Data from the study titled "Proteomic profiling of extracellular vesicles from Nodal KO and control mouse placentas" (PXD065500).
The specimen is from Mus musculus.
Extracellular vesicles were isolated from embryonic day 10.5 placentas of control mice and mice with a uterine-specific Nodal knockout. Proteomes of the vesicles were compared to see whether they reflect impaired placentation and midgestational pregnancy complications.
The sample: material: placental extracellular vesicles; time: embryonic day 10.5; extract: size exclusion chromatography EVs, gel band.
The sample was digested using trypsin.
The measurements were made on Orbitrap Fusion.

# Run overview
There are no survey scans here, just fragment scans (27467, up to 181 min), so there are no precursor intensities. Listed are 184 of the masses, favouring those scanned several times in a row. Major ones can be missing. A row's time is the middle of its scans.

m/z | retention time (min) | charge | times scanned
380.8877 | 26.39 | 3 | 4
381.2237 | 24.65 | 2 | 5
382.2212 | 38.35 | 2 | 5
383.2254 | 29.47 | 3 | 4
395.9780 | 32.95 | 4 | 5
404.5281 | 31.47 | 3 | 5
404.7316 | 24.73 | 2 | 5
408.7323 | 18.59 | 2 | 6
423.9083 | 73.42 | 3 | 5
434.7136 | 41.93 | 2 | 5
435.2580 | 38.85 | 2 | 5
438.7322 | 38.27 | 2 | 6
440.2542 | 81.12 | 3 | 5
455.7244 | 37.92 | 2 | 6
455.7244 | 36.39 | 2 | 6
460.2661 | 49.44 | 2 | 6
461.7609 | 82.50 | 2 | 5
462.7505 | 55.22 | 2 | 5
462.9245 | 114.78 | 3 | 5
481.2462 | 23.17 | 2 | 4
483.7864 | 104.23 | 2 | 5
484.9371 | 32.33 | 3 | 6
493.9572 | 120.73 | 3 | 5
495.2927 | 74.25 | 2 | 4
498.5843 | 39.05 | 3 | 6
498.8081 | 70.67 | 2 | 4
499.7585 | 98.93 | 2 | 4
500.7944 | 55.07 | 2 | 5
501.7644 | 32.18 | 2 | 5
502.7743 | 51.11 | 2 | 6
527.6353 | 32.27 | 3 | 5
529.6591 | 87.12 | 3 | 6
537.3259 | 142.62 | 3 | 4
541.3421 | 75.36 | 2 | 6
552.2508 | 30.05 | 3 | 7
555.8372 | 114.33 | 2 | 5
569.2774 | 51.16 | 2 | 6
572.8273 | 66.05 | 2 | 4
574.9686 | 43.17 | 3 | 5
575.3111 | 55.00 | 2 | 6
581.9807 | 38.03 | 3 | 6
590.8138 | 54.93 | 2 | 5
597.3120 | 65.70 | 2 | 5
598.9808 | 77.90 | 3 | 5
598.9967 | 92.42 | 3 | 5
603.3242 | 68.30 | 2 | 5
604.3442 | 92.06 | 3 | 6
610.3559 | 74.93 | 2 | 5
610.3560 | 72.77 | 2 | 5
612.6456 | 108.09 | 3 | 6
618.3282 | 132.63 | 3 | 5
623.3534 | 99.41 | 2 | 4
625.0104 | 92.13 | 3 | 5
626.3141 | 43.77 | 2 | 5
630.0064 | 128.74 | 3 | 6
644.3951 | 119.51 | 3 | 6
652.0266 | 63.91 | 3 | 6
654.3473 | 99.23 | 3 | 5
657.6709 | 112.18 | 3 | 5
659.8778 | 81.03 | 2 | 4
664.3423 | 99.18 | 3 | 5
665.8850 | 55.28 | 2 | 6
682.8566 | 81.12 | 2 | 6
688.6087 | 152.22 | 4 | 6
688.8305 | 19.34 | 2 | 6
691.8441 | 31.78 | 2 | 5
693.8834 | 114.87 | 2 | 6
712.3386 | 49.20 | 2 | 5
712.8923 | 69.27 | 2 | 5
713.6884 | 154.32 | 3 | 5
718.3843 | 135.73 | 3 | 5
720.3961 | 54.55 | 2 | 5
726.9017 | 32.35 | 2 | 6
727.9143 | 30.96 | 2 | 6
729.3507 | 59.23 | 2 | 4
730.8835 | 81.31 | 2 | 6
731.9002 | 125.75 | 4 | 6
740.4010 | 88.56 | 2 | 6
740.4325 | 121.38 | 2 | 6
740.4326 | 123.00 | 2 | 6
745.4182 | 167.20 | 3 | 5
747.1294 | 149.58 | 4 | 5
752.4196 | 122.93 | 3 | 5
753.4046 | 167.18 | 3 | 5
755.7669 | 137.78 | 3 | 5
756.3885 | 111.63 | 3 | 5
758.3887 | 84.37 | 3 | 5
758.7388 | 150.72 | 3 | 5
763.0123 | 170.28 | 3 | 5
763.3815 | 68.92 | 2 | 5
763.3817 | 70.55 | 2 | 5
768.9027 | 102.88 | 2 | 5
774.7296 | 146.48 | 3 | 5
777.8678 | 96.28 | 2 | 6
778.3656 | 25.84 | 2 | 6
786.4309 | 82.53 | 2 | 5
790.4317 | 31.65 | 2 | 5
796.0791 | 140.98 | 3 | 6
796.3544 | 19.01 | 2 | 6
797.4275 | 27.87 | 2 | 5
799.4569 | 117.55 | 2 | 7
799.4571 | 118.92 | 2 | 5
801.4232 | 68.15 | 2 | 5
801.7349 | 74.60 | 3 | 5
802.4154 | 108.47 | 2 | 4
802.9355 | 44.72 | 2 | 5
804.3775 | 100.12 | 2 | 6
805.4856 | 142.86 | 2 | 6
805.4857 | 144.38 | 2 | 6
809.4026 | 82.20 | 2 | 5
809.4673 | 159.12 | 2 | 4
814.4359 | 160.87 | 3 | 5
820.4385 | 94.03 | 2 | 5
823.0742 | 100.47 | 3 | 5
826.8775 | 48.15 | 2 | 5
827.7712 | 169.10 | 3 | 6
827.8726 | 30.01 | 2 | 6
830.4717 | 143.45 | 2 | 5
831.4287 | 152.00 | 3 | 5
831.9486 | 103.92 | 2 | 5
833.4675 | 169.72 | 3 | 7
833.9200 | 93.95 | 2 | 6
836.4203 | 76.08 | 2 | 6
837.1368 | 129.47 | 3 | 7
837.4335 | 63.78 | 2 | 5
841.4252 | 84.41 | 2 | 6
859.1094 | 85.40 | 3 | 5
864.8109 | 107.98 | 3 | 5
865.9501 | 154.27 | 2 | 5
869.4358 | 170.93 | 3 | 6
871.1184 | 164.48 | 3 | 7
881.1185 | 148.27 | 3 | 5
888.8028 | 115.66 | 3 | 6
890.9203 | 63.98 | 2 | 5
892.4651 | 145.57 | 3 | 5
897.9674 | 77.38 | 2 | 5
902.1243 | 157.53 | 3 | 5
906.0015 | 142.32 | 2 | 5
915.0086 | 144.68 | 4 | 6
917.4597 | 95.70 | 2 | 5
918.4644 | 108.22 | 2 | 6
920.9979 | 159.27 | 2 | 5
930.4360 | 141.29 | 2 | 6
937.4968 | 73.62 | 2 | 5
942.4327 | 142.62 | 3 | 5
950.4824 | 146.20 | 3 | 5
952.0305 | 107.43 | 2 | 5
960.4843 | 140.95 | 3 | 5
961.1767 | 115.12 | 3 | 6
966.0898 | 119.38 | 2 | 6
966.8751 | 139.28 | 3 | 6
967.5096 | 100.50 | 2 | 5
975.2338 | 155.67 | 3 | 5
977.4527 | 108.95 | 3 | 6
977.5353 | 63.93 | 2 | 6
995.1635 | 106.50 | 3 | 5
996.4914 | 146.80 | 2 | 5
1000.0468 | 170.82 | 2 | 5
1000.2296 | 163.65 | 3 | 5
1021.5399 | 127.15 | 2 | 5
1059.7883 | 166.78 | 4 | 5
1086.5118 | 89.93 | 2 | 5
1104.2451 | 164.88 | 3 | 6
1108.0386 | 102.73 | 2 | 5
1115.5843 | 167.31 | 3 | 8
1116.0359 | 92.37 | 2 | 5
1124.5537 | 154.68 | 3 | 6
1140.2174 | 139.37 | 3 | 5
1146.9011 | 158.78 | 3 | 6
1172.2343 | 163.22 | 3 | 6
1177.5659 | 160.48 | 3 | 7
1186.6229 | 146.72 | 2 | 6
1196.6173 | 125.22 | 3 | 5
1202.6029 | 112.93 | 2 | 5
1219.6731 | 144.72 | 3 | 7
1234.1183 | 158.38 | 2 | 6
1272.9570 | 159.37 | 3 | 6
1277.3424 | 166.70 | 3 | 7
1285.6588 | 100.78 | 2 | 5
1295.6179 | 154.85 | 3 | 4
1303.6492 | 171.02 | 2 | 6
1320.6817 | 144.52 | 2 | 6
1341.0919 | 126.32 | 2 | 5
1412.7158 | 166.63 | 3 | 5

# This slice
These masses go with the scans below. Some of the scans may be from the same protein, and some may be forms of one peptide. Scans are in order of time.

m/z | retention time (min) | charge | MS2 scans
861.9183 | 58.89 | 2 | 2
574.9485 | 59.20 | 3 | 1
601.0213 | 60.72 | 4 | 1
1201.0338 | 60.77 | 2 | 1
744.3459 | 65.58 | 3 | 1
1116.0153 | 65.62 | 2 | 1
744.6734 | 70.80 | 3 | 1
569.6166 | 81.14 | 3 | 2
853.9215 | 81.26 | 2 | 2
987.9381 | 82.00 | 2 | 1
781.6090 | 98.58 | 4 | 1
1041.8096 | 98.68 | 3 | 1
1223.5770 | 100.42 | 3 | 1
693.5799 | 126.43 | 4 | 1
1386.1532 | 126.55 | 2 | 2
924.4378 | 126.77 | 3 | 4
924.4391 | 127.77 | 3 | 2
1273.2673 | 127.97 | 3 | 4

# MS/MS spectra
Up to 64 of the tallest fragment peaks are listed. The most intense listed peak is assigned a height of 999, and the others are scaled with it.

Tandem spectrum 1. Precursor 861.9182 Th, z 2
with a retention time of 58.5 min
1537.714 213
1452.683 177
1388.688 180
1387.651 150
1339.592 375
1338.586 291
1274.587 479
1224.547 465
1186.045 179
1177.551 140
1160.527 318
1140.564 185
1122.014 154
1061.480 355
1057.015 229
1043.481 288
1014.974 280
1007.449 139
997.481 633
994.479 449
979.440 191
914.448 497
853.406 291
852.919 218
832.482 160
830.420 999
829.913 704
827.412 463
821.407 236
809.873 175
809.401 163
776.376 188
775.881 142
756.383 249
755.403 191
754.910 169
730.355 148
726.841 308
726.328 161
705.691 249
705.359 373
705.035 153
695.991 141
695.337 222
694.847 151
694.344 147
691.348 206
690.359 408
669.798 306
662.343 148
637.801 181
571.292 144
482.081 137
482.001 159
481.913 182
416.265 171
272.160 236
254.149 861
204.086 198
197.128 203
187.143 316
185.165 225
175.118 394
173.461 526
Peptide call: ATVLNYM[+15.9949]SHC[+58.0055]IQIR [0.90]
From: Pregnancy zone protein (Pzp, Q61838)
Labelled peaks: y1+ = 175.118 | y3+ = 416.265 | y5+ = 690.359 | y6+ = 827.412 | y7+ = 914.448 | y8+ = 1061.480 | y9+ = 1224.547 | y10+ = 1338.586 | y10++ = 669.798 | y11++ = 726.328 | y12++ = 775.881 | b3+ = 272.160 | b6+ = 662.343 | y8-CH4SO+ = 997.481 | y8-H2O+ = 1043.481 | y10-CH4SO+ = 1274.587 | y10-CH4SO++ = 637.801 | y11-CH4SO++ = 694.344 | b3-H2O+ = 254.149 | precursor-CH4SO++ = 829.913 | precursor-H2O++ = 852.919 | precursor-NH3++ = 853.406 | y11-CH4SO++ M+1 = 694.847 | y12++ M+1 = 776.376 | precursor-CH4SO++ M+1 = 830.420 | y10+ M+1 = 1339.592

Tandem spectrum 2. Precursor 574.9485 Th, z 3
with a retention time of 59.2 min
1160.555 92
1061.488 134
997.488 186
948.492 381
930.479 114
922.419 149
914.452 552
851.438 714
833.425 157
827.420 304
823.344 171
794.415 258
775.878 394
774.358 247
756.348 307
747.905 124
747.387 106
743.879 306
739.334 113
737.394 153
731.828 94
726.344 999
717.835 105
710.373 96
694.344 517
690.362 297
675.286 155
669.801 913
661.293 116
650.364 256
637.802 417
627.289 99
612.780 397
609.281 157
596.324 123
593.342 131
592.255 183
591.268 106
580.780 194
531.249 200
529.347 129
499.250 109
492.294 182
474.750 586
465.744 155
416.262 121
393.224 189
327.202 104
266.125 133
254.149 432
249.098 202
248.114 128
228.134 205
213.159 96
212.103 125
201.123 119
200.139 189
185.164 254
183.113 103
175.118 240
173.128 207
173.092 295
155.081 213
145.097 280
The same neutral mass as scan 1, at another charge. The peaks in common include that scan's y3+, y5+, y6+, y7+, y8+, y10++, y11++ and y12++.
Peptide call: ATVLNYM[+15.9949]SHC[+58.0055]IQIR [0.90]
From: Pregnancy zone protein (Pzp, Q61838)
Labelled peaks: y1+ = 175.118 | y3+ = 416.262 | y4+ = 529.347 | y5+ = 690.362 | y6+ = 827.420 | y7+ = 914.452 | y8+ = 1061.488 | y8++ = 531.249 | y9++ = 612.780 | y10++ = 669.801 | y11++ = 726.344 | y12++ = 775.878 | b2+ = 173.092 | y8-CH4SO+ = 997.488 | y8-CH4SO++ = 499.250 | y9-CH4SO+ = 1160.555 | y9-CH4SO++ = 580.780 | y10-CH4SO++ = 637.802 | y10-NH3++ = 661.293 | y11-CH4SO++ = 694.344 | y11-NH3++ = 717.835 | y12-CH4SO++ = 743.879 | b2-H2O+ = 155.081 | b3-H2O+ = 254.149 | a2+ = 145.097 | internal VLN = 327.202
Looks chimeric with: QHPYTFPGGSGTVFAR, 3+, precursor 574.62. Ions: b2+ = 266.125 | y3+ = 393.224 | y4+ = 492.294 | y5+ = 593.342 | b5+ = 627.289 | y6+ = 650.364 | y7+ = 737.394 | b6+ = 774.358 | y8+ = 794.415 | y9+ = 851.438 | y10+ = 948.492

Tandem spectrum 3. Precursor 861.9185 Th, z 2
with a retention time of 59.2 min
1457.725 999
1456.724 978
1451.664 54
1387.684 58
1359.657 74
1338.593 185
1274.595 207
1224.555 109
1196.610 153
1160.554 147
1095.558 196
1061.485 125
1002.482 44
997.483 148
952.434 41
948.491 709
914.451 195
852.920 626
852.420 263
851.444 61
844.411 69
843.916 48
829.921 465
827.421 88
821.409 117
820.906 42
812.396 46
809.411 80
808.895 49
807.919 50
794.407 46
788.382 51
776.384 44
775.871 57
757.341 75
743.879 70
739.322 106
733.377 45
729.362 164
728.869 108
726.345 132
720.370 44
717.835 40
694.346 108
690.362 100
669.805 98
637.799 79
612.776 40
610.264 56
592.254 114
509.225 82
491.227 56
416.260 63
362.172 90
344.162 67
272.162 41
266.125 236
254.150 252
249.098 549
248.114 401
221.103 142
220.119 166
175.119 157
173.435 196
Same precursor as scan 1. The peaks in common include that scan's y6+, y7+, y8+, y9+, y10+, y10++, y11++ and y12++.
Peptide call: ATVLNYM[+15.9949]SHC[+58.0055]IQIR [0.90]
From: Pregnancy zone protein (Pzp, Q61838)
Labelled peaks: y1+ = 175.119 | y3+ = 416.260 | y5+ = 690.362 | y6+ = 827.421 | y7+ = 914.451 | y8+ = 1061.485 | y9+ = 1224.555 | y9++ = 612.776 | y10+ = 1338.593 | y10++ = 669.805 | y11+ = 1451.664 | y11++ = 726.345 | y12++ = 775.871 | b3+ = 272.162 | y8-CH4SO+ = 997.483 | y9-CH4SO+ = 1160.554 | y10-CH4SO+ = 1274.595 | y10-CH4SO++ = 637.799 | y11-CH4SO+ = 1387.684 | y11-CH4SO++ = 694.346 | y11-NH3++ = 717.835 | y12-CH4SO++ = 743.879 | b3-H2O+ = 254.150 | precursor-CH4SO++ = 829.921 | precursor-H2O++ = 852.920 | y12++ M+1 = 776.384
Looks chimeric with: QHPYTFPGGSGTVFAR, 2+, precursor 861.42. Ions: b2+ = 266.125 | y8+ = 794.407 | y9+ = 851.444 | y10+ = 948.491 | y11+ = 1095.558 | y12+ = 1196.610 | y13+ = 1359.657 | y14+ = 1456.724

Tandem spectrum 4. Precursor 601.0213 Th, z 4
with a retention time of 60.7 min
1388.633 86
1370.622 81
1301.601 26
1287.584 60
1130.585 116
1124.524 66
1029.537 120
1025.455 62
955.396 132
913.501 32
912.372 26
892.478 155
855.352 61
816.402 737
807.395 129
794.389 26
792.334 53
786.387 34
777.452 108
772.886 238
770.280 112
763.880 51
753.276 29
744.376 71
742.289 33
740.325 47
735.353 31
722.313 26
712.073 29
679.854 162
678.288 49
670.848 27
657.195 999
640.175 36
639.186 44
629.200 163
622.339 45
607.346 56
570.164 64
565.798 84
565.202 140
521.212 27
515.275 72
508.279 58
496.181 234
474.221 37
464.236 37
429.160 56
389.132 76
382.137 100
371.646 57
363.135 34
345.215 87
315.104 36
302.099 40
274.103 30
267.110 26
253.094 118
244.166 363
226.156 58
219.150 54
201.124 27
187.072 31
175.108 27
Peptide call: DHENC[+58.0055]ISGEDITHN[+0.9840]GIVYTPK [0.90]
From: Pregnancy zone protein (Pzp, Q61838)
Labelled peaks: y2+ = 244.166 | y3+ = 345.215 | y4+ = 508.279 | y5+ = 607.346 | y7+ = 777.452 | y8+ = 892.478 | y9+ = 1029.537 | y9++ = 515.275 | y10+ = 1130.585 | y10++ = 565.798 | y11++ = 622.339 | y12++ = 679.854 | y13++ = 744.376 | y14++ = 772.886 | y15++ = 816.402 | b2+ = 253.094 | b3+ = 382.137 | b4+ = 496.181 | b5+ = 657.195 | b6+ = 770.280 | b7++ = 429.160 | y2-H2O+ = 226.156 | y12-H2O++ = 670.848 | y14-H2O++ = 763.880 | y15-H2O++ = 807.395 | b5-H2O+ = 639.186 | b5-NH3+ = 640.175 | a5+ = 629.200 | a6+ = 742.289 | internal GE = 187.072 | internal IS = 201.124 | internal HE = 267.110 | internal SGE = 274.103 | internal GED = 302.099 | internal SGED = 389.132

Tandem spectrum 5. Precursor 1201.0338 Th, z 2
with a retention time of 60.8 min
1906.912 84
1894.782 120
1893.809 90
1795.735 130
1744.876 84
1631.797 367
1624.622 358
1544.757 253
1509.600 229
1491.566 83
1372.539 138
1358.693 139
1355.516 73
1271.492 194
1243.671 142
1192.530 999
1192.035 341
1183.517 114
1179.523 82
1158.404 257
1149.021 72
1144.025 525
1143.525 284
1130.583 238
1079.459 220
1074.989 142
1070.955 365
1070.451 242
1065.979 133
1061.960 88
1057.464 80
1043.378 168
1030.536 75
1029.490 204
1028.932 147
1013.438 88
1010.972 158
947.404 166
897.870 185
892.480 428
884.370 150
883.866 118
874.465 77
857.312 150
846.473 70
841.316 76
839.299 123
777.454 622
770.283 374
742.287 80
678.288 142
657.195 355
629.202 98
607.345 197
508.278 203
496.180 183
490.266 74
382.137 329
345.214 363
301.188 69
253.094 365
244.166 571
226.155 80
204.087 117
Same neutral mass as scan 4, at another charge and at about the same time. The peaks in common include that scan's b6+, y2+, y3+, y4+, y5+, y7+, y8+ and y10+.
Peptide call: DHENC[+58.0055]ISGEDITHN[+0.9840]GIVYTPK [0.90]
From: Pregnancy zone protein (Pzp, Q61838)
Labelled peaks: y2+ = 244.166 | y3+ = 345.214 | y4+ = 508.278 | y5+ = 607.345 | y7+ = 777.454 | y8+ = 892.480 | y10+ = 1130.583 | y11+ = 1243.671 | y12+ = 1358.693 | y14+ = 1544.757 | y15+ = 1631.797 | y16+ = 1744.876 | y19++ = 1074.989 | y20++ = 1143.525 | b2+ = 253.094 | b3+ = 382.137 | b4+ = 496.180 | b5+ = 657.195 | b6+ = 770.283 | b7+ = 857.312 | b9+ = 1043.378 | b10+ = 1158.404 | b11+ = 1271.492 | b12+ = 1372.539 | b13+ = 1509.600 | b14+ = 1624.622 | b16++ = 897.870 | b17+ = 1893.809 | b17++ = 947.404 | b18++ = 1028.932 | b19++ = 1079.459 | y2-H2O+ = 226.155 | y4-H2O+ = 490.266 | y8-H2O+ = 874.465 | y19-H2O++ = 1065.979 | b7-H2O+ = 839.299 | b12-NH3+ = 1355.516 | b19-H2O++ = 1070.451 | b19-NH3++ = 1070.955 | a5+ = 629.202 | a6+ = 742.287 | precursor-H2O++ = 1192.035 | precursor-NH3++ = 1192.530 | y20++ M+1 = 1144.025 | b17+ M+1 = 1894.782

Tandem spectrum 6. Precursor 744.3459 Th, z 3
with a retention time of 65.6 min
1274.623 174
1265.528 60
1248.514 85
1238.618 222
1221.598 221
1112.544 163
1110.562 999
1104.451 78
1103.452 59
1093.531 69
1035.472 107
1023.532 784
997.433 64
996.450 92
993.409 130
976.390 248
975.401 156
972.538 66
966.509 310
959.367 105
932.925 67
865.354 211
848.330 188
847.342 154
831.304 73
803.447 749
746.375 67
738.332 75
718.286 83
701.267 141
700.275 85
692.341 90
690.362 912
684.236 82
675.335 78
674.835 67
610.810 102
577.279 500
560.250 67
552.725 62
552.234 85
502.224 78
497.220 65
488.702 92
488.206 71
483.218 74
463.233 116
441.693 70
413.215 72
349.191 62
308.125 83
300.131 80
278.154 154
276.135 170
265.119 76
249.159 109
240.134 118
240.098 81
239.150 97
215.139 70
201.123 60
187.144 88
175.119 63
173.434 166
Peptide call: QKENGC[+58.0055]FQQSGYLLNNAMK [0.90]
From: Pregnancy zone protein (Pzp, Q61838)
Labelled peaks: y2+ = 278.154 | y3+ = 349.191 | y4+ = 463.233 | y5+ = 577.279 | y6+ = 690.362 | y7+ = 803.447 | y8+ = 966.509 | y9+ = 1023.532 | y10+ = 1110.562 | y11+ = 1238.618 | b6+ = 718.286 | b7+ = 865.354 | b8+ = 993.409 | b11+ = 1265.528 | y5-NH3+ = 560.250 | y10-NH3+ = 1093.531 | y11-NH3+ = 1221.598 | y11-H2O++ = 610.810 | y12-H2O++ = 674.835 | y12-NH3++ = 675.335 | b2-H2O+ = 239.150 | b2-NH3+ = 240.134 | b4-NH3+ = 483.218 | b6-H2O+ = 700.275 | b7-H2O+ = 847.342 | b7-NH3+ = 848.330 | b8-H2O+ = 975.401 | b8-NH3+ = 976.390 | b8-H2O++ = 488.206 | b8-NH3++ = 488.702 | b9-H2O+ = 1103.452 | b9-NH3+ = 1104.451 | b9-H2O++ = 552.234 | b9-NH3++ = 552.725 | b16-H2O++ = 932.925 | internal FQ = 276.135 | internal NNA = 300.131 | internal SGY = 308.125 | internal LNNA = 413.215

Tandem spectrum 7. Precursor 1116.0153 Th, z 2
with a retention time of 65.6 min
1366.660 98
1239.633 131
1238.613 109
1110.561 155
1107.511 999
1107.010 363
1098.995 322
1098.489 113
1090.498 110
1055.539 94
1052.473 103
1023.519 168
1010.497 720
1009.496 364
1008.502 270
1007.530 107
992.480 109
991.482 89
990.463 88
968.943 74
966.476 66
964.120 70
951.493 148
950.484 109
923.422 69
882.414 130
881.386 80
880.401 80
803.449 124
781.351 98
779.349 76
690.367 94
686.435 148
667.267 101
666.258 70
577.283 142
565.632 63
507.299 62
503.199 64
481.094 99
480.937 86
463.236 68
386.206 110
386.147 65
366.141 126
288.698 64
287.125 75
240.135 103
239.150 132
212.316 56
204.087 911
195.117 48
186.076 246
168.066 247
Same neutral mass as scan 6, at another charge and at about the same time. The peaks in common include scan 6's y4+, y5+, y6+, y7+, y9+, y10+ and y11+.
Peptide call: QKENGC[+58.0055]FQQSGYLLNNAMK [0.90]
From: Pregnancy zone protein (Pzp, Q61838)
Labelled peaks: y4+ = 463.236 | y5+ = 577.283 | y6+ = 690.367 | y7+ = 803.449 | y9+ = 1023.519 | y10+ = 1110.561 | y11+ = 1238.613 | y12+ = 1366.660 | y16++ = 923.422 | b3+ = 386.206 | b2-H2O+ = 239.150 | b2-NH3+ = 240.135 | b17-NH3++ = 968.943 | precursor-H2O++ = 1107.010 | precursor-NH3++ = 1107.511 | y11+ M+1 = 1239.633

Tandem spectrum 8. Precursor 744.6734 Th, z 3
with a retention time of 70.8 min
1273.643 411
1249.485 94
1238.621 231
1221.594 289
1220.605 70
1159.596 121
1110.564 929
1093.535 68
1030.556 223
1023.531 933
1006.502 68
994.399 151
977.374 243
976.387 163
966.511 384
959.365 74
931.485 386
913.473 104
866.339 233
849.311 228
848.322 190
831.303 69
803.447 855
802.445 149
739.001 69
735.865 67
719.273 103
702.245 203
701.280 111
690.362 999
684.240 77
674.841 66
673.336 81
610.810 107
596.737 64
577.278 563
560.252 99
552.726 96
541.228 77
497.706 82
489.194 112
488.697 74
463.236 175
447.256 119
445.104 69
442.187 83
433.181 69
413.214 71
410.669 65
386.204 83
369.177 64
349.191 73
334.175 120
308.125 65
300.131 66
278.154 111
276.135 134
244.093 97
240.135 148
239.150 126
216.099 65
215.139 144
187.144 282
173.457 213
Against scan 7, the neutral mass is about 0.98 Da heavier. Recurring here: scan 7's b3+, y4+, y5+, y6+, y7+, y9+, y10+ and y11+.
Peptide call: QKEN[+0.9840]GC[+58.0055]FQQSGYLLNNAMK [0.85] or another sequence or form [0.15]
From: Pregnancy zone protein (Pzp, Q61838)
Labelled peaks: y2+ = 278.154 | y3+ = 349.191 | y4+ = 463.236 | y5+ = 577.278 | y6+ = 690.362 | y7+ = 803.447 | y8+ = 966.511 | y9+ = 1023.531 | y10+ = 1110.564 | y11+ = 1238.621 | b3+ = 386.204 | b6+ = 719.273 | b7+ = 866.339 | b8+ = 994.399 | b8++ = 497.706 | y5-NH3+ = 560.252 | y6-NH3+ = 673.336 | y9-NH3+ = 1006.502 | y10-NH3+ = 1093.535 | y11-H2O+ = 1220.605 | y11-NH3+ = 1221.594 | y11-H2O++ = 610.810 | y12-H2O++ = 674.841 | b2-H2O+ = 239.150 | b2-NH3+ = 240.135 | b3-NH3+ = 369.177 | b5-NH3+ = 541.228 | b6-NH3+ = 702.245 | b7-H2O+ = 848.322 | b7-NH3+ = 849.311 | b8-H2O+ = 976.387 | b8-NH3+ = 977.374 | b8-H2O++ = 488.697 | b8-NH3++ = 489.194 | b9-H2O++ = 552.726 | b10-NH3++ = 596.737 | b11-NH3+ = 1249.485 | precursor-NH3+++ = 739.001 | internal QS = 216.099 | internal FQ = 276.135 | internal NNA = 300.131 | internal SGY = 308.125 | internal GYL = 334.175 | internal LNNA = 413.214 | internal GYLL = 447.256

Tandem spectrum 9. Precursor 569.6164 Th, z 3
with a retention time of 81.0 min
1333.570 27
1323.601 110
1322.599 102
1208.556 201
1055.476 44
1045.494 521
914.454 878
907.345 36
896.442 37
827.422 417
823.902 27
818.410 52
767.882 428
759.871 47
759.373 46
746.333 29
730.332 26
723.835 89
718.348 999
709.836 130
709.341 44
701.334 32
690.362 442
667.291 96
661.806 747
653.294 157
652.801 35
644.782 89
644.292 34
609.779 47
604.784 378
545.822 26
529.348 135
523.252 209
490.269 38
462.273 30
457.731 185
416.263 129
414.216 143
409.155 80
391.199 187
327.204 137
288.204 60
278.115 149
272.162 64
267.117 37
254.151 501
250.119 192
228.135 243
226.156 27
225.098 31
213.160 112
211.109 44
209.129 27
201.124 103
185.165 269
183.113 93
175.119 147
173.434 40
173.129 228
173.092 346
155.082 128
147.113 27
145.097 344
Against scan 1, the neutral mass is about 15.99 Da lighter. The peaks in common include scan 1's b3+, y1+, y3+, y5+, y6+ and y7+. Moved by the same mass, divided by the ion's charge: that scan's y8+ to 1045.494, y9+ to 1208.556, y10+ to 1322.599, y10++ to 661.806, y11++ to 718.348.
Peptide call: ATVLNYMSHC[+58.0055]IQIR [0.90]
From: Pregnancy zone protein (Pzp, Q61838)
Labelled peaks: y1+ = 175.119 | y2+ = 288.204 | y3+ = 416.263 | y4+ = 529.348 | y5+ = 690.362 | y6+ = 827.422 | y6++ = 414.216 | y7+ = 914.454 | y7++ = 457.731 | y8+ = 1045.494 | y8++ = 523.252 | y9+ = 1208.556 | y9++ = 604.784 | y10+ = 1322.599 | y10++ = 661.806 | y11++ = 718.348 | y12++ = 767.882 | y13++ = 818.410 | b2+ = 173.092 | b3+ = 272.162 | y7-H2O+ = 896.442 | y10-H2O++ = 652.801 | y10-NH3++ = 653.294 | y11-H2O++ = 709.341 | y11-NH3++ = 709.836 | y12-NH3++ = 759.373 | b2-H2O+ = 155.082 | b3-H2O+ = 254.151 | a2+ = 145.097 | internal TV-CO = 173.129 | internal TV-H2O = 183.113 | internal VL-CO = 185.165 | internal TV = 201.124 | internal VL = 213.160 | internal SH = 225.098 | internal LN = 228.135 | internal NY-CO = 250.119 | internal NY = 278.115 | internal VLN = 327.204 | internal LNY = 391.199 | internal NYM = 409.155 | internal VLNY = 490.269 | y12-NH3++ M+1 = 759.871 | y10+ M+1 = 1323.601

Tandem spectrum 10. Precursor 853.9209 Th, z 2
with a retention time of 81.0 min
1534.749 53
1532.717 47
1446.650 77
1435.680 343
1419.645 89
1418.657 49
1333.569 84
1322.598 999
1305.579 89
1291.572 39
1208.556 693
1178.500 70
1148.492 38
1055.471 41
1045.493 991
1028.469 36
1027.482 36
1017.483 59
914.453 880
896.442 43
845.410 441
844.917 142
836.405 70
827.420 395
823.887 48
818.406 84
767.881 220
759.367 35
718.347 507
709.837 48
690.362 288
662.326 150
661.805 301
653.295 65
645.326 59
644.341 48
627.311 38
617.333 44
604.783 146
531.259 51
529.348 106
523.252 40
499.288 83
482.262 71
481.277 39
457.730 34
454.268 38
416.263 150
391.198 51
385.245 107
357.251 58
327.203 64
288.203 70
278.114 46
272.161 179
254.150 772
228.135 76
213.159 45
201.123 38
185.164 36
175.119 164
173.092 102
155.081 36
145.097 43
The same neutral mass as scan 9, in a different charge state and at about the same time. Shared peaks include that scan's y8++, y9+, y9++, y10+, y10++, y11++, y12++ and y13++.
Peptide call: ATVLNYMSHC[+58.0055]IQIR [0.90]
From: Pregnancy zone protein (Pzp, Q61838)
Labelled peaks: y1+ = 175.119 | y2+ = 288.203 | y3+ = 416.263 | y4+ = 529.348 | y5+ = 690.362 | y6+ = 827.420 | y7+ = 914.453 | y7++ = 457.730 | y8+ = 1045.493 | y8++ = 523.252 | y9+ = 1208.556 | y9++ = 604.783 | y10+ = 1322.598 | y10++ = 661.805 | y11+ = 1435.680 | y11++ = 718.347 | y12+ = 1534.749 | y12++ = 767.881 | y13++ = 818.406 | b2+ = 173.092 | b3+ = 272.161 | b4+ = 385.245 | b5+ = 499.288 | b9+ = 1017.483 | b10+ = 1178.500 | b11+ = 1291.572 | b12+ = 1419.645 | b13+ = 1532.717 | y7-H2O+ = 896.442 | y8-H2O+ = 1027.482 | y8-NH3+ = 1028.469 | y10-NH3+ = 1305.579 | y10-NH3++ = 653.295 | y11-NH3+ = 1418.657 | y11-NH3++ = 709.837 | y12-NH3++ = 759.367 | b2-H2O+ = 155.081 | b3-H2O+ = 254.150 | b5-H2O+ = 481.277 | b5-NH3+ = 482.262 | b6-H2O+ = 644.341 | b6-NH3+ = 645.326 | a2+ = 145.097 | a4+ = 357.251 | precursor-H2O++ = 844.917 | precursor-NH3++ = 845.410 | internal VL-CO = 185.164 | internal TV = 201.123 | internal VL = 213.159 | internal LN = 228.135 | internal NY = 278.114 | internal VLN = 327.203 | internal LNY = 391.198

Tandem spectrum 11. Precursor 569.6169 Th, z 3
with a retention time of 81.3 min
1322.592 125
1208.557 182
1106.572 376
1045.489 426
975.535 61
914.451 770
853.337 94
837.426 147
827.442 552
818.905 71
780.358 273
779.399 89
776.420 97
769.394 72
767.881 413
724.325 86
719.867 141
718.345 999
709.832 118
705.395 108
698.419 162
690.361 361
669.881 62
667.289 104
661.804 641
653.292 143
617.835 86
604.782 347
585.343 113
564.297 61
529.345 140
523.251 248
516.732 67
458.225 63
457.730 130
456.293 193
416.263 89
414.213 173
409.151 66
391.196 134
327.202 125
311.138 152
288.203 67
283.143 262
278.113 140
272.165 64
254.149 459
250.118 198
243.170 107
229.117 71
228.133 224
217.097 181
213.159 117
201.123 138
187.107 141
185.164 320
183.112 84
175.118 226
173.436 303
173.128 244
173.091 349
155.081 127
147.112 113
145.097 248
Same precursor as scan 9 and at about the same time. Shared peaks include scan 9's y8+, y8++, y9+, y9++, y10+, y10++, y11++ and y12++.
Peptide call: ATVLNYMSHC[+58.0055]IQIR [0.90]
From: Pregnancy zone protein (Pzp, Q61838)
Labelled peaks: y1+ = 175.118 | y2+ = 288.203 | y3+ = 416.263 | y4+ = 529.345 | y5+ = 690.361 | y6++ = 414.213 | y7+ = 914.451 | y7++ = 457.730 | y8+ = 1045.489 | y8++ = 523.251 | y9+ = 1208.557 | y9++ = 604.782 | y10+ = 1322.592 | y10++ = 661.804 | y11++ = 718.345 | y12++ = 767.881 | b2+ = 173.091 | y10-NH3++ = 653.292 | y11-NH3++ = 709.832 | b2-H2O+ = 155.081 | b3-H2O+ = 254.149 | a2+ = 145.097 | internal TV-CO = 173.128 | internal TV-H2O = 183.112 | internal VL-CO = 185.164 | internal TV = 201.123 | internal VL = 213.159 | internal LN = 228.133 | internal NY-CO = 250.118 | internal NY = 278.113 | internal VLN = 327.202 | internal LNY = 391.196 | internal NYM = 409.151 | y7++ M+1 = 458.225

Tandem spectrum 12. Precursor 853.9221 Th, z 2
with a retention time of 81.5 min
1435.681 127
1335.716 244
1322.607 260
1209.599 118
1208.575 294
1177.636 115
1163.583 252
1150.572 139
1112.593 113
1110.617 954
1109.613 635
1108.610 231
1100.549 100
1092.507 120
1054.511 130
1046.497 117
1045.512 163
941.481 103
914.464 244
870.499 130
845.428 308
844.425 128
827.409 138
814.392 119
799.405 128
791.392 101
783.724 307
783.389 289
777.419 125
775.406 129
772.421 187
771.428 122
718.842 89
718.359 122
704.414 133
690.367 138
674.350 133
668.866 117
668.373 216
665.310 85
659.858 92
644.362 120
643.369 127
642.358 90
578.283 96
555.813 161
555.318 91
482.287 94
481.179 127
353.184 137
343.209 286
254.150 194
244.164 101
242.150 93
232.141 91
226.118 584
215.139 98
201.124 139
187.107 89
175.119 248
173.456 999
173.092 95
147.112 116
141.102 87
The same neutral mass as scan 11, in a different charge state and at about the same time. Recurring here: scan 11's b2+, y1+, y5+, y7+, y8+, y9+, y10+ and y11++.
Peptide call: ATVLNYMSHC[+58.0055]IQIR [0.90]
From: Pregnancy zone protein (Pzp, Q61838)
Labelled peaks: y1+ = 175.119 | y5+ = 690.367 | y6+ = 827.409 | y7+ = 914.464 | y8+ = 1045.512 | y9+ = 1208.575 | y10+ = 1322.607 | y11+ = 1435.681 | y11++ = 718.359 | b2+ = 173.092 | b3-H2O+ = 254.150 | b6-H2O+ = 644.362 | b7-H2O+ = 775.406 | a3+ = 244.164 | precursor-NH3++ = 845.428

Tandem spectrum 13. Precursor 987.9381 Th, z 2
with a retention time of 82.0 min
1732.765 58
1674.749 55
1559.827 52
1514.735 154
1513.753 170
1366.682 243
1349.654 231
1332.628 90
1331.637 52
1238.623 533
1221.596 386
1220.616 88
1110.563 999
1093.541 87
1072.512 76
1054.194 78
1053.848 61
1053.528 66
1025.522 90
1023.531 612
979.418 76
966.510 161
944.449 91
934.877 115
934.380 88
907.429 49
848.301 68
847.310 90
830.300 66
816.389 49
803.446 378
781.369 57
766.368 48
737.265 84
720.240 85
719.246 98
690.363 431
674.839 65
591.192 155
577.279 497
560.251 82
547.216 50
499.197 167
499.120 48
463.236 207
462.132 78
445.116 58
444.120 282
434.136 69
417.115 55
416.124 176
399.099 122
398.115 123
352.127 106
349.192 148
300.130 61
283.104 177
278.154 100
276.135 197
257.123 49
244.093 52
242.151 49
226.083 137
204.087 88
Compared with scan 6, the neutral mass is about 256.15 Da lighter. Shared peaks include scan 6's y4+, y5+, y6+, y7+, y8+, y9+, y10+ and y11+. Moved by the same mass: that scan's b6+ to 462.132 (b4+ here), b8+ to 737.265 (b6+ here).
Peptide call: ENGC[+58.0055]FQQSGYLLNNAMK [0.90]
From: Pregnancy zone protein (Pzp, Q61838)
Labelled peaks: y2+ = 278.154 | y3+ = 349.192 | y4+ = 463.236 | y5+ = 577.279 | y6+ = 690.363 | y7+ = 803.446 | y8+ = 966.510 | y9+ = 1023.531 | y10+ = 1110.563 | y11+ = 1238.623 | y12+ = 1366.682 | y13+ = 1513.753 | b2+ = 244.093 | b4+ = 462.132 | b6+ = 737.265 | y5-NH3+ = 560.251 | y10-NH3+ = 1093.541 | y11-H2O+ = 1220.616 | y11-NH3+ = 1221.596 | y12-NH3+ = 1349.654 | y12-H2O++ = 674.839 | b2-H2O+ = 226.083 | b3-H2O+ = 283.104 | b4-H2O+ = 444.120 | b5-H2O+ = 591.192 | b6-H2O+ = 719.246 | b7-H2O+ = 847.310 | a4+ = 434.136 | internal QQ = 257.123 | internal FQ = 276.135 | internal NNA = 300.130 | b4-H2O+ M+1 = 445.116 | b6-H2O+ M+1 = 720.240 | b7-H2O+ M+1 = 848.301 | y13+ M+1 = 1514.735

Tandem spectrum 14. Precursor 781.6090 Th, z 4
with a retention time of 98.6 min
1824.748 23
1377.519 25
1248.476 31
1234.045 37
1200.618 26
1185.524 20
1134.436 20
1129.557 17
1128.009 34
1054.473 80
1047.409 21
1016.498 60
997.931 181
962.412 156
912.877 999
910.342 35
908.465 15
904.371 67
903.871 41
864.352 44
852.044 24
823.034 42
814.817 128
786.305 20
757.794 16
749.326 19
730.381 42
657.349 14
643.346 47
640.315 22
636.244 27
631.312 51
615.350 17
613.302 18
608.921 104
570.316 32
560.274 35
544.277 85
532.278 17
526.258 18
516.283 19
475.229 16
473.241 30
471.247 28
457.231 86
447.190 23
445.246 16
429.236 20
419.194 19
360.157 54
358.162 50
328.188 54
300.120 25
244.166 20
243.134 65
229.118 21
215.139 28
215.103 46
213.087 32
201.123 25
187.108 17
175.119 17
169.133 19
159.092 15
Peptide call: VDLEISPDFLAVPVGGHENSHC[+58.0055]IC[+58.0055]GNER [0.90]
From: Pregnancy zone protein (Pzp, Q61838)
Labelled peaks: y1+ = 175.119 | y4+ = 475.229 | y5+ = 636.244 | y6+ = 749.326 | y7+ = 910.342 | y8+ = 1047.409 | y9+ = 1134.436 | y10+ = 1248.476 | y11+ = 1377.519 | y12++ = 757.794 | y13++ = 786.305 | y14++ = 814.817 | y15++ = 864.352 | y16+ = 1824.748 | y16++ = 912.877 | y16+++ = 608.921 | y17++ = 962.412 | y18++ = 997.931 | y19++ = 1054.473 | y20++ = 1128.009 | y21++ = 1185.524 | y22++ = 1234.045 | y22+++ = 823.034 | y23+++ = 852.044 | b2+ = 215.103 | b3+ = 328.188 | b4+ = 457.231 | b5+ = 570.316 | b6+ = 657.349 | b9+ = 1016.498 | b11+ = 1200.618 | y16-H2O++ = 903.871 | y16-NH3++ = 904.371 | a2+ = 187.108 | a4+ = 429.236 | internal IS = 201.123 | internal PD = 213.087 | internal LE-CO = 215.139 | internal DL = 229.118 | internal LE = 243.134 | internal SPD = 300.120 | internal DLE = 358.162 | internal PDF = 360.157 | internal SPDF = 447.190 | internal DLEI = 471.247 | internal PDFL = 473.241 | internal PDFLA = 544.277 | internal PDFLAV = 643.346

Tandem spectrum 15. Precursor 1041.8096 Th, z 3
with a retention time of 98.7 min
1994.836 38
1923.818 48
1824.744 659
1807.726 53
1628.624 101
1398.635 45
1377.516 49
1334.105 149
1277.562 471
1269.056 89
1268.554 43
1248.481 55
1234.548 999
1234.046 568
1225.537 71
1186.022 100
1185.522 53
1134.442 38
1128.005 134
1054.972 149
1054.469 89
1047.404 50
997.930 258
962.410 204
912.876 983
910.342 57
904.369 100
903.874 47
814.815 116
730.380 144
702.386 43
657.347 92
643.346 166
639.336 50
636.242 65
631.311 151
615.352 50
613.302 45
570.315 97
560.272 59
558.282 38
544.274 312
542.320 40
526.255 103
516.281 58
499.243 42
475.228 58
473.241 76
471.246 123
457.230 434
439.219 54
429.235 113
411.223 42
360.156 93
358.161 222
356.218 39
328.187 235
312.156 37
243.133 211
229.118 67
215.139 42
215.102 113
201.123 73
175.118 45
Same neutral mass as scan 14, in a different charge state and at about the same time. The peaks in common include scan 14's y16+, y16++, y17++, y18++, y19++, y20++, y21++ and y22++.
Peptide call: VDLEISPDFLAVPVGGHENSHC[+58.0055]IC[+58.0055]GNER [0.90]
From: Pregnancy zone protein (Pzp, Q61838)
Labelled peaks: y1+ = 175.118 | y4+ = 475.228 | y5+ = 636.242 | y7+ = 910.342 | y8+ = 1047.404 | y9+ = 1134.442 | y10+ = 1248.481 | y11+ = 1377.516 | y14+ = 1628.624 | y14++ = 814.815 | y16+ = 1824.744 | y16++ = 912.876 | y17+ = 1923.818 | y17++ = 962.410 | y18+ = 1994.836 | y18++ = 997.930 | y19++ = 1054.469 | y20++ = 1128.005 | y21++ = 1185.522 | y22++ = 1234.046 | y23++ = 1277.562 | y24++ = 1334.105 | y25++ = 1398.635 | b2+ = 215.102 | b3+ = 328.187 | b4+ = 457.230 | b5+ = 570.315 | b6+ = 657.347 | y16-NH3+ = 1807.726 | y16-H2O++ = 903.874 | y16-NH3++ = 904.369 | y22-NH3++ = 1225.537 | y23-H2O++ = 1268.554 | y23-NH3++ = 1269.056 | b4-H2O+ = 439.219 | b6-H2O+ = 639.336 | a4+ = 429.235 | a5+ = 542.320 | internal IS = 201.123 | internal LE-CO = 215.139 | internal DL = 229.118 | internal LE = 243.133 | internal LEI = 356.218 | internal DLE = 358.161 | internal PDF = 360.156 | internal DLEI = 471.246 | internal PDFL = 473.241 | internal PDFLA = 544.274 | internal PDFLAV = 643.346 | y19++ M+1 = 1054.972 | y21++ M+1 = 1186.022 | y22++ M+1 = 1234.548

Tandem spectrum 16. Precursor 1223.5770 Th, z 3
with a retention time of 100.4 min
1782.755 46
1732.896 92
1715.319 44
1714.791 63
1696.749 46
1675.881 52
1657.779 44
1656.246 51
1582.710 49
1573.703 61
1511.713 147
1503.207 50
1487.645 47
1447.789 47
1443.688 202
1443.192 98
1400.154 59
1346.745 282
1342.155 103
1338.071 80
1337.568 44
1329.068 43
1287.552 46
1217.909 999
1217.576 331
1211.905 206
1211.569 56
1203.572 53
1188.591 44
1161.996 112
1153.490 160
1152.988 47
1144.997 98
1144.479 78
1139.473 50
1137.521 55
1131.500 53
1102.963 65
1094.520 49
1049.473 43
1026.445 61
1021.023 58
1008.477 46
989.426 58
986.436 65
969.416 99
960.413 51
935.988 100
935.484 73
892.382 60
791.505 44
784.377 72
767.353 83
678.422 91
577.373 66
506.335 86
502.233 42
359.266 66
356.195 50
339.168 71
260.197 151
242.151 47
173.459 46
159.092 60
Peptide call: QLNYQHSDGSYSTFGNHGGGNTPGNTWLTAFVLK [0.99]
From: Pregnancy zone protein (Pzp, Q61838)
Labelled peaks: y2+ = 260.197 | y3+ = 359.266 | y4+ = 506.335 | y5+ = 577.373 | y6+ = 678.422 | y7+ = 791.505 | y12+ = 1346.745 | y13+ = 1447.789 | y16+ = 1675.881 | y17+ = 1732.896 | y18++ = 935.484 | y20++ = 1021.023 | y23++ = 1188.591 | y26++ = 1342.155 | y28++ = 1443.192 | y29++ = 1511.713 | b2+ = 242.151 | b3+ = 356.195 | b6+ = 784.377 | b8+ = 986.436 | b22++ = 1161.996 | y29-NH3++ = 1503.207 | b3-NH3+ = 339.168 | b4-NH3+ = 502.233 | b6-NH3+ = 767.353 | b8-NH3+ = 969.416 | b16-NH3+ = 1782.755 | b17-NH3++ = 960.413 | b21-NH3++ = 1102.963 | b22-H2O++ = 1152.988 | b22-NH3++ = 1153.490 | b25-NH3++ = 1287.552 | b26-H2O++ = 1337.568 | b26-NH3++ = 1338.071 | b28-NH3++ = 1487.645 | b30-NH3++ = 1573.703 | b32-NH3++ = 1696.749 | precursor-H2O+++ = 1217.576 | precursor-NH3+++ = 1217.909 | W immonium = 159.092 | y18++ M+1 = 935.988 | y28++ M+1 = 1443.688

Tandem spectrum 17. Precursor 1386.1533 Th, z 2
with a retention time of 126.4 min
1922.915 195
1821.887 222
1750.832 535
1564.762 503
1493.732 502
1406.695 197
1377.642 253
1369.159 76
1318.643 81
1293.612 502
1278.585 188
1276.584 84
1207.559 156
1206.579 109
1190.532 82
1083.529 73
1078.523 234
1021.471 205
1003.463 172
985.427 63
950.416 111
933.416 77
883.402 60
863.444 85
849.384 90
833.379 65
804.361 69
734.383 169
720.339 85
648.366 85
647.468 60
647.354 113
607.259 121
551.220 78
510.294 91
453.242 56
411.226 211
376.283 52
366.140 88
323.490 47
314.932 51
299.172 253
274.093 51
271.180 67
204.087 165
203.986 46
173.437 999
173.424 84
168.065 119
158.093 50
Peptide call: NALFC[+58.0055]LETAWASISQSQESHVYTK [0.90]
From: Pregnancy zone protein (Pzp, Q61838)
Labelled peaks: y3+ = 411.226 | y4+ = 510.294 | y5+ = 647.354 | y6+ = 734.383 | y9+ = 1078.523 | y10+ = 1206.579 | y11+ = 1293.612 | y12+ = 1406.695 | y13+ = 1493.732 | y14+ = 1564.762 | y15+ = 1750.832 | y16+ = 1821.887 | y17+ = 1922.915 | b3+ = 299.172 | b5+ = 607.259 | b6+ = 720.339 | b7+ = 849.384 | b9+ = 1021.471 | b10+ = 1207.559 | b11+ = 1278.585 | y11-NH3+ = 1276.584 | b8-NH3+ = 933.416 | b9-H2O+ = 1003.463 | b10-NH3+ = 1190.532 | a2+ = 158.093 | a3+ = 271.180 | precursor-NH3++ = 1377.642 | internal FC[+58.0055]LE = 551.220 | y5+ M+1 = 648.366

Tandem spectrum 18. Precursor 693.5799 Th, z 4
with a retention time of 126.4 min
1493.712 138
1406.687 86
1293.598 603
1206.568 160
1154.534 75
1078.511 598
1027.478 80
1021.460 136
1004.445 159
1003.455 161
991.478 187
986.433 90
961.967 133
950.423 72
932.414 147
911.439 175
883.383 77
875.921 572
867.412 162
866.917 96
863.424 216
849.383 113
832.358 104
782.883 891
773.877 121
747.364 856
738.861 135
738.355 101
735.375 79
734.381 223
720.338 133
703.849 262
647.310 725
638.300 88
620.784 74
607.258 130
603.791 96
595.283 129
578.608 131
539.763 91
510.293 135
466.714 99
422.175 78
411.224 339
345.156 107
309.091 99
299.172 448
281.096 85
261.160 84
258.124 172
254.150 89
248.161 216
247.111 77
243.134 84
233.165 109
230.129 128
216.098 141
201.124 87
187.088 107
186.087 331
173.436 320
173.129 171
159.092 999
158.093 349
The same neutral mass as scan 17, at another charge and at about the same time. Recurring here: that scan's y3+, y4+, y6+, y9+, y10+, y11+, y12+ and y13+.
Peptide call: NALFC[+58.0055]LETAWASISQSQESHVYTK [0.90]
From: Pregnancy zone protein (Pzp, Q61838)
Labelled peaks: y2+ = 248.161 | y3+ = 411.224 | y4+ = 510.293 | y6+ = 734.381 | y7+ = 863.424 | y8+ = 991.478 | y9+ = 1078.511 | y9++ = 539.763 | y10+ = 1206.568 | y10++ = 603.791 | y11+ = 1293.598 | y11++ = 647.310 | y12+ = 1406.687 | y12++ = 703.849 | y13+ = 1493.712 | y13++ = 747.364 | y14++ = 782.883 | y15++ = 875.921 | y16++ = 911.439 | y17++ = 961.967 | b2+ = 186.087 | b3+ = 299.172 | b5+ = 607.258 | b6+ = 720.338 | b7+ = 849.383 | b8+ = 950.423 | b9+ = 1021.460 | y10-NH3++ = 595.283 | y11-H2O++ = 638.300 | y13-H2O++ = 738.355 | y13-NH3++ = 738.861 | y14-H2O++ = 773.877 | y15-H2O++ = 866.917 | y15-NH3++ = 867.412 | y20-H2O++ = 1154.534 | b7-NH3+ = 832.358 | b8-H2O+ = 932.414 | b9-H2O+ = 1003.455 | b9-NH3+ = 1004.445 | a2+ = 158.093 | internal SI-CO = 173.129 | internal SI = 201.124 | internal SQ = 216.098 | internal AW-CO = 230.129 | internal LF-CO = 233.165 | internal LE = 243.134 | internal AW = 258.124 | internal LF = 261.160 | internal FC[+58.0055]-CO = 281.096 | internal FC[+58.0055] = 309.091 | internal WAS = 345.156 | internal LFC[+58.0055] = 422.175 | W immonium = 159.092 | b2+ M+1 = 187.088 | y6+ M+1 = 735.375

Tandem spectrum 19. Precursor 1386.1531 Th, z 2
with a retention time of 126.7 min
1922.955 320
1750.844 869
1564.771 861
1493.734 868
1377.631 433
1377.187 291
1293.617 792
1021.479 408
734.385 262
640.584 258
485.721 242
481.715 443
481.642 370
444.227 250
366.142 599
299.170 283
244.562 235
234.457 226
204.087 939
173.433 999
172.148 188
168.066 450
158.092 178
The same precursor as scan 17 and at about the same time. Recurring here: scan 17's b3+, b9+, y6+, y11+, y13+, y14+, y15+ and y17+.
Peptide call: NALFC[+58.0055]LETAWASISQSQESHVYTK [0.90]
From: Pregnancy zone protein (Pzp, Q61838)
Labelled peaks: y6+ = 734.385 | y11+ = 1293.617 | y13+ = 1493.734 | y14+ = 1564.771 | y15+ = 1750.844 | y17+ = 1922.955 | b3+ = 299.170 | b9+ = 1021.479 | a2+ = 158.092 | precursor-H2O++ = 1377.187 | precursor-NH3++ = 1377.631

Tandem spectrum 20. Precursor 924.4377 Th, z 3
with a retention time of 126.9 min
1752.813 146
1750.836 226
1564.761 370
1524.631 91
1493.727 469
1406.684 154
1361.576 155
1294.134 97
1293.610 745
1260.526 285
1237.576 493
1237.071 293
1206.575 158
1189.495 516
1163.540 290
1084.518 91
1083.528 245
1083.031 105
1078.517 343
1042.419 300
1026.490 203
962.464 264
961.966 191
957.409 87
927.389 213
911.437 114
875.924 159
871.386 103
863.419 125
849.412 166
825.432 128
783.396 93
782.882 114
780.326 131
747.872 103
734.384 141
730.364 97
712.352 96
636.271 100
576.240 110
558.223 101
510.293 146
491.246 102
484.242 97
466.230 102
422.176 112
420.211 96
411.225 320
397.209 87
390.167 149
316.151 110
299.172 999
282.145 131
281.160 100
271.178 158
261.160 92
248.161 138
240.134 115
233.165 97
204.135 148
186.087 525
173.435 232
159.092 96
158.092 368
Same neutral mass as scan 19, in a different charge state and at about the same time. Recurring here: that scan's b3+, y6+, y11+, y13+, y14+ and y15+.
Peptide call: NALFC[+58.0055]LETAWASISQSQESHVYTK [0.90]
From: Pregnancy zone protein (Pzp, Q61838)
Labelled peaks: y2+ = 248.161 | y3+ = 411.225 | y4+ = 510.293 | y6+ = 734.384 | y7+ = 863.419 | y9+ = 1078.517 | y10+ = 1206.575 | y11+ = 1293.610 | y12+ = 1406.684 | y13+ = 1493.727 | y14+ = 1564.761 | y14++ = 782.882 | y15+ = 1750.836 | y15++ = 875.924 | y16++ = 911.437 | y17++ = 961.966 | y18++ = 1026.490 | y19++ = 1083.031 | y20++ = 1163.540 | y21++ = 1237.071 | b2+ = 186.087 | b3+ = 299.172 | b3-H2O+ = 281.160 | b3-NH3+ = 282.145 | a2+ = 158.092 | a3+ = 271.178 | internal LF-CO = 233.165 | internal LF = 261.160 | internal LFC[+58.0055] = 422.176 | W immonium = 159.092 | y14++ M+1 = 783.396 | y17++ M+1 = 962.464 | y19++ M+1 = 1083.528 | y21++ M+1 = 1237.576

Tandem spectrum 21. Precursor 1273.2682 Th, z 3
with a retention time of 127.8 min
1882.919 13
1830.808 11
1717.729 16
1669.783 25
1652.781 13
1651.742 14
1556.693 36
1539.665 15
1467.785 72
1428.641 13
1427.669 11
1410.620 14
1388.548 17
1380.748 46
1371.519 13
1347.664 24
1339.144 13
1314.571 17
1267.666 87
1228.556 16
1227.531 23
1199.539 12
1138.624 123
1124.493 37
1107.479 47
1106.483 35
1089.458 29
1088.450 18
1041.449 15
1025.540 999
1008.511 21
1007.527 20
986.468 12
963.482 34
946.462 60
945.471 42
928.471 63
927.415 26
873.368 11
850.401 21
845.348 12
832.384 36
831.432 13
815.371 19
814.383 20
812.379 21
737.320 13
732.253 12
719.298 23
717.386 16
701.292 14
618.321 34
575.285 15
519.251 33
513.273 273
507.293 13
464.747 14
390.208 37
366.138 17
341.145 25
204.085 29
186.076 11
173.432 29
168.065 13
Peptide call: EQTYNTLLC[+58.0055]PQDTELQDNWSLELPPNVVEGSAR [0.90]
From: Pregnancy zone protein (Pzp, Q61838)
Labelled peaks: y4+ = 390.208 | y5+ = 519.251 | y6+ = 618.321 | y7+ = 717.386 | y8+ = 831.432 | y9++ = 464.747 | y10+ = 1025.540 | y10++ = 513.273 | y11+ = 1138.624 | y12+ = 1267.666 | y13+ = 1380.748 | y14+ = 1467.785 | y17+ = 1882.919 | y24++ = 1347.664 | b6+ = 737.320 | b7+ = 850.401 | b8+ = 963.482 | b9+ = 1124.493 | y10-H2O+ = 1007.527 | y10-NH3+ = 1008.511 | y24-NH3++ = 1339.144 | b3-H2O+ = 341.145 | b6-H2O+ = 719.298 | b7-H2O+ = 832.384 | b8-H2O+ = 945.471 | b8-NH3+ = 946.462 | b9-H2O+ = 1106.483 | b9-NH3+ = 1107.479 | internal PPNVV = 507.293

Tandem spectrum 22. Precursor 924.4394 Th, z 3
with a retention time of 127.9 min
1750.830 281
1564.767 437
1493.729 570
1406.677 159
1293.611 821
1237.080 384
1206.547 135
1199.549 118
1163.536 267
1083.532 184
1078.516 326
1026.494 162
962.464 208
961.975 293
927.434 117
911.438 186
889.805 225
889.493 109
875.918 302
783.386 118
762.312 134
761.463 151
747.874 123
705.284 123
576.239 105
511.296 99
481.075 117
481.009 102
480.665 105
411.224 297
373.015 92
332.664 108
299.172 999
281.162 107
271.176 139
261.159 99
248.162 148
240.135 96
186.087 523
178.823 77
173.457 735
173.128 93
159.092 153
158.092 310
The same neutral mass as scan 17, in a different charge state. Recurring here: scan 17's b3+, y3+, y9+, y11+, y12+, y13+, y14+ and y15+.
Peptide call: NALFC[+58.0055]LETAWASISQSQESHVYTK [0.90]
From: Pregnancy zone protein (Pzp, Q61838)
Labelled peaks: y2+ = 248.162 | y3+ = 411.224 | y9+ = 1078.516 | y10+ = 1206.547 | y11+ = 1293.611 | y12+ = 1406.677 | y13+ = 1493.729 | y14+ = 1564.767 | y15+ = 1750.830 | y15++ = 875.918 | y16++ = 911.438 | y17++ = 961.975 | y18++ = 1026.494 | y20++ = 1163.536 | y21++ = 1237.080 | b2+ = 186.087 | b3+ = 299.172 | b3-H2O+ = 281.162 | a2+ = 158.092 | a3+ = 271.176 | internal LF = 261.159 | W immonium = 159.092 | y17++ M+1 = 962.464

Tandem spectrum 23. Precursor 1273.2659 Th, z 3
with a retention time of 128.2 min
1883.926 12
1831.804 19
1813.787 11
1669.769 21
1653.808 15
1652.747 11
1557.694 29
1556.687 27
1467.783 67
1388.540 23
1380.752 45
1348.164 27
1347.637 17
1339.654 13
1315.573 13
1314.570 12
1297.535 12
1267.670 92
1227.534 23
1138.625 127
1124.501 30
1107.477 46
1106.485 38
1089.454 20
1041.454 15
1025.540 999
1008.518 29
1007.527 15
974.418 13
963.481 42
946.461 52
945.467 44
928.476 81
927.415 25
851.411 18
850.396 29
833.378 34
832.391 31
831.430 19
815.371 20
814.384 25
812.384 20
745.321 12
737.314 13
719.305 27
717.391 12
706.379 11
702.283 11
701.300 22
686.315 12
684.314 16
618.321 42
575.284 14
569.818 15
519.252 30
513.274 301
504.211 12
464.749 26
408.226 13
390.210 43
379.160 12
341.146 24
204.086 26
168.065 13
The same precursor as scan 21 and at about the same time. The peaks in common include scan 21's y8+, y9++, y10+, y10++, y11+, y12+, y13+ and y14+.
Peptide call: EQTYNTLLC[+58.0055]PQDTELQDNWSLELPPNVVEGSAR [0.90]
From: Pregnancy zone protein (Pzp, Q61838)
Labelled peaks: y4+ = 390.210 | y5+ = 519.252 | y6+ = 618.321 | y7+ = 717.391 | y8+ = 831.430 | y9+ = 928.476 | y9++ = 464.749 | y10+ = 1025.540 | y10++ = 513.274 | y11+ = 1138.625 | y11++ = 569.818 | y12+ = 1267.670 | y13+ = 1380.752 | y14+ = 1467.783 | b6+ = 737.314 | b7+ = 850.396 | b8+ = 963.481 | b9+ = 1124.501 | y10-H2O+ = 1007.527 | y10-NH3+ = 1008.518 | b3-H2O+ = 341.146 | b4-H2O+ = 504.211 | b6-H2O+ = 719.305 | b7-H2O+ = 832.391 | b7-NH3+ = 833.378 | b8-H2O+ = 945.467 | b8-NH3+ = 946.461 | b9-H2O+ = 1106.485 | b9-NH3+ = 1107.477 | internal TYN = 379.160 | internal PPNV = 408.226 | internal PQDTEL = 684.314 | b7+ M+1 = 851.411

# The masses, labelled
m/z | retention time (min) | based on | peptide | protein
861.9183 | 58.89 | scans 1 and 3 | ATVLNYM[+15.9949]SHC[+58.0055]IQIR | Pzp
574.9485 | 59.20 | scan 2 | ATVLNYM[+15.9949]SHC[+58.0055]IQIR | Pzp
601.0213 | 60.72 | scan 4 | DHENC[+58.0055]ISGEDITHN[+0.9840]GIVYTPK | Pzp
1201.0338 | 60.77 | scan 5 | DHENC[+58.0055]ISGEDITHN[+0.9840]GIVYTPK | Pzp
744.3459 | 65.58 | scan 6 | QKENGC[+58.0055]FQQSGYLLNNAMK | Pzp
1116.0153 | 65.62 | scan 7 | QKENGC[+58.0055]FQQSGYLLNNAMK | Pzp
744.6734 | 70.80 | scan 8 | QKEN[+0.9840]GC[+58.0055]FQQSGYLLNNAMK | Pzp
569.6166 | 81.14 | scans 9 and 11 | ATVLNYMSHC[+58.0055]IQIR | Pzp
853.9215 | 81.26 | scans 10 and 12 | ATVLNYMSHC[+58.0055]IQIR | Pzp
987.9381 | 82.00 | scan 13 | ENGC[+58.0055]FQQSGYLLNNAMK | Pzp
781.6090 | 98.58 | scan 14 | VDLEISPDFLAVPVGGHENSHC[+58.0055]IC[+58.0055]GNER | Pzp
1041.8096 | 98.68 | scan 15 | VDLEISPDFLAVPVGGHENSHC[+58.0055]IC[+58.0055]GNER | Pzp
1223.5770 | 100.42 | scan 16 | QLNYQHSDGSYSTFGNHGGGNTPGNTWLTAFVLK | Pzp
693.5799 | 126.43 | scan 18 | NALFC[+58.0055]LETAWASISQSQESHVYTK | Pzp
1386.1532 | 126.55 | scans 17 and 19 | NALFC[+58.0055]LETAWASISQSQESHVYTK | Pzp
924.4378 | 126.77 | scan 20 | NALFC[+58.0055]LETAWASISQSQESHVYTK | Pzp
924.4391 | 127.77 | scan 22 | NALFC[+58.0055]LETAWASISQSQESHVYTK | Pzp
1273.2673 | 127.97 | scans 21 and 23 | EQTYNTLLC[+58.0055]PQDTELQDNWSLELPPNVVEGSAR | Pzp

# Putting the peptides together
- Scans 1, 2, 3, 4, 5, 6, 7, 8, 9, 10, 11, 12, 13, 14, 15, 16, 17, 18, 19, 20, 21, 22 and 23: 8 peptides of Pregnancy zone protein (Pzp, Q61838). These scans cover residues 638-658, 824-865, 925-957, 1027-1060, 1087-1105 and 1136-1159 of its 1495 residues.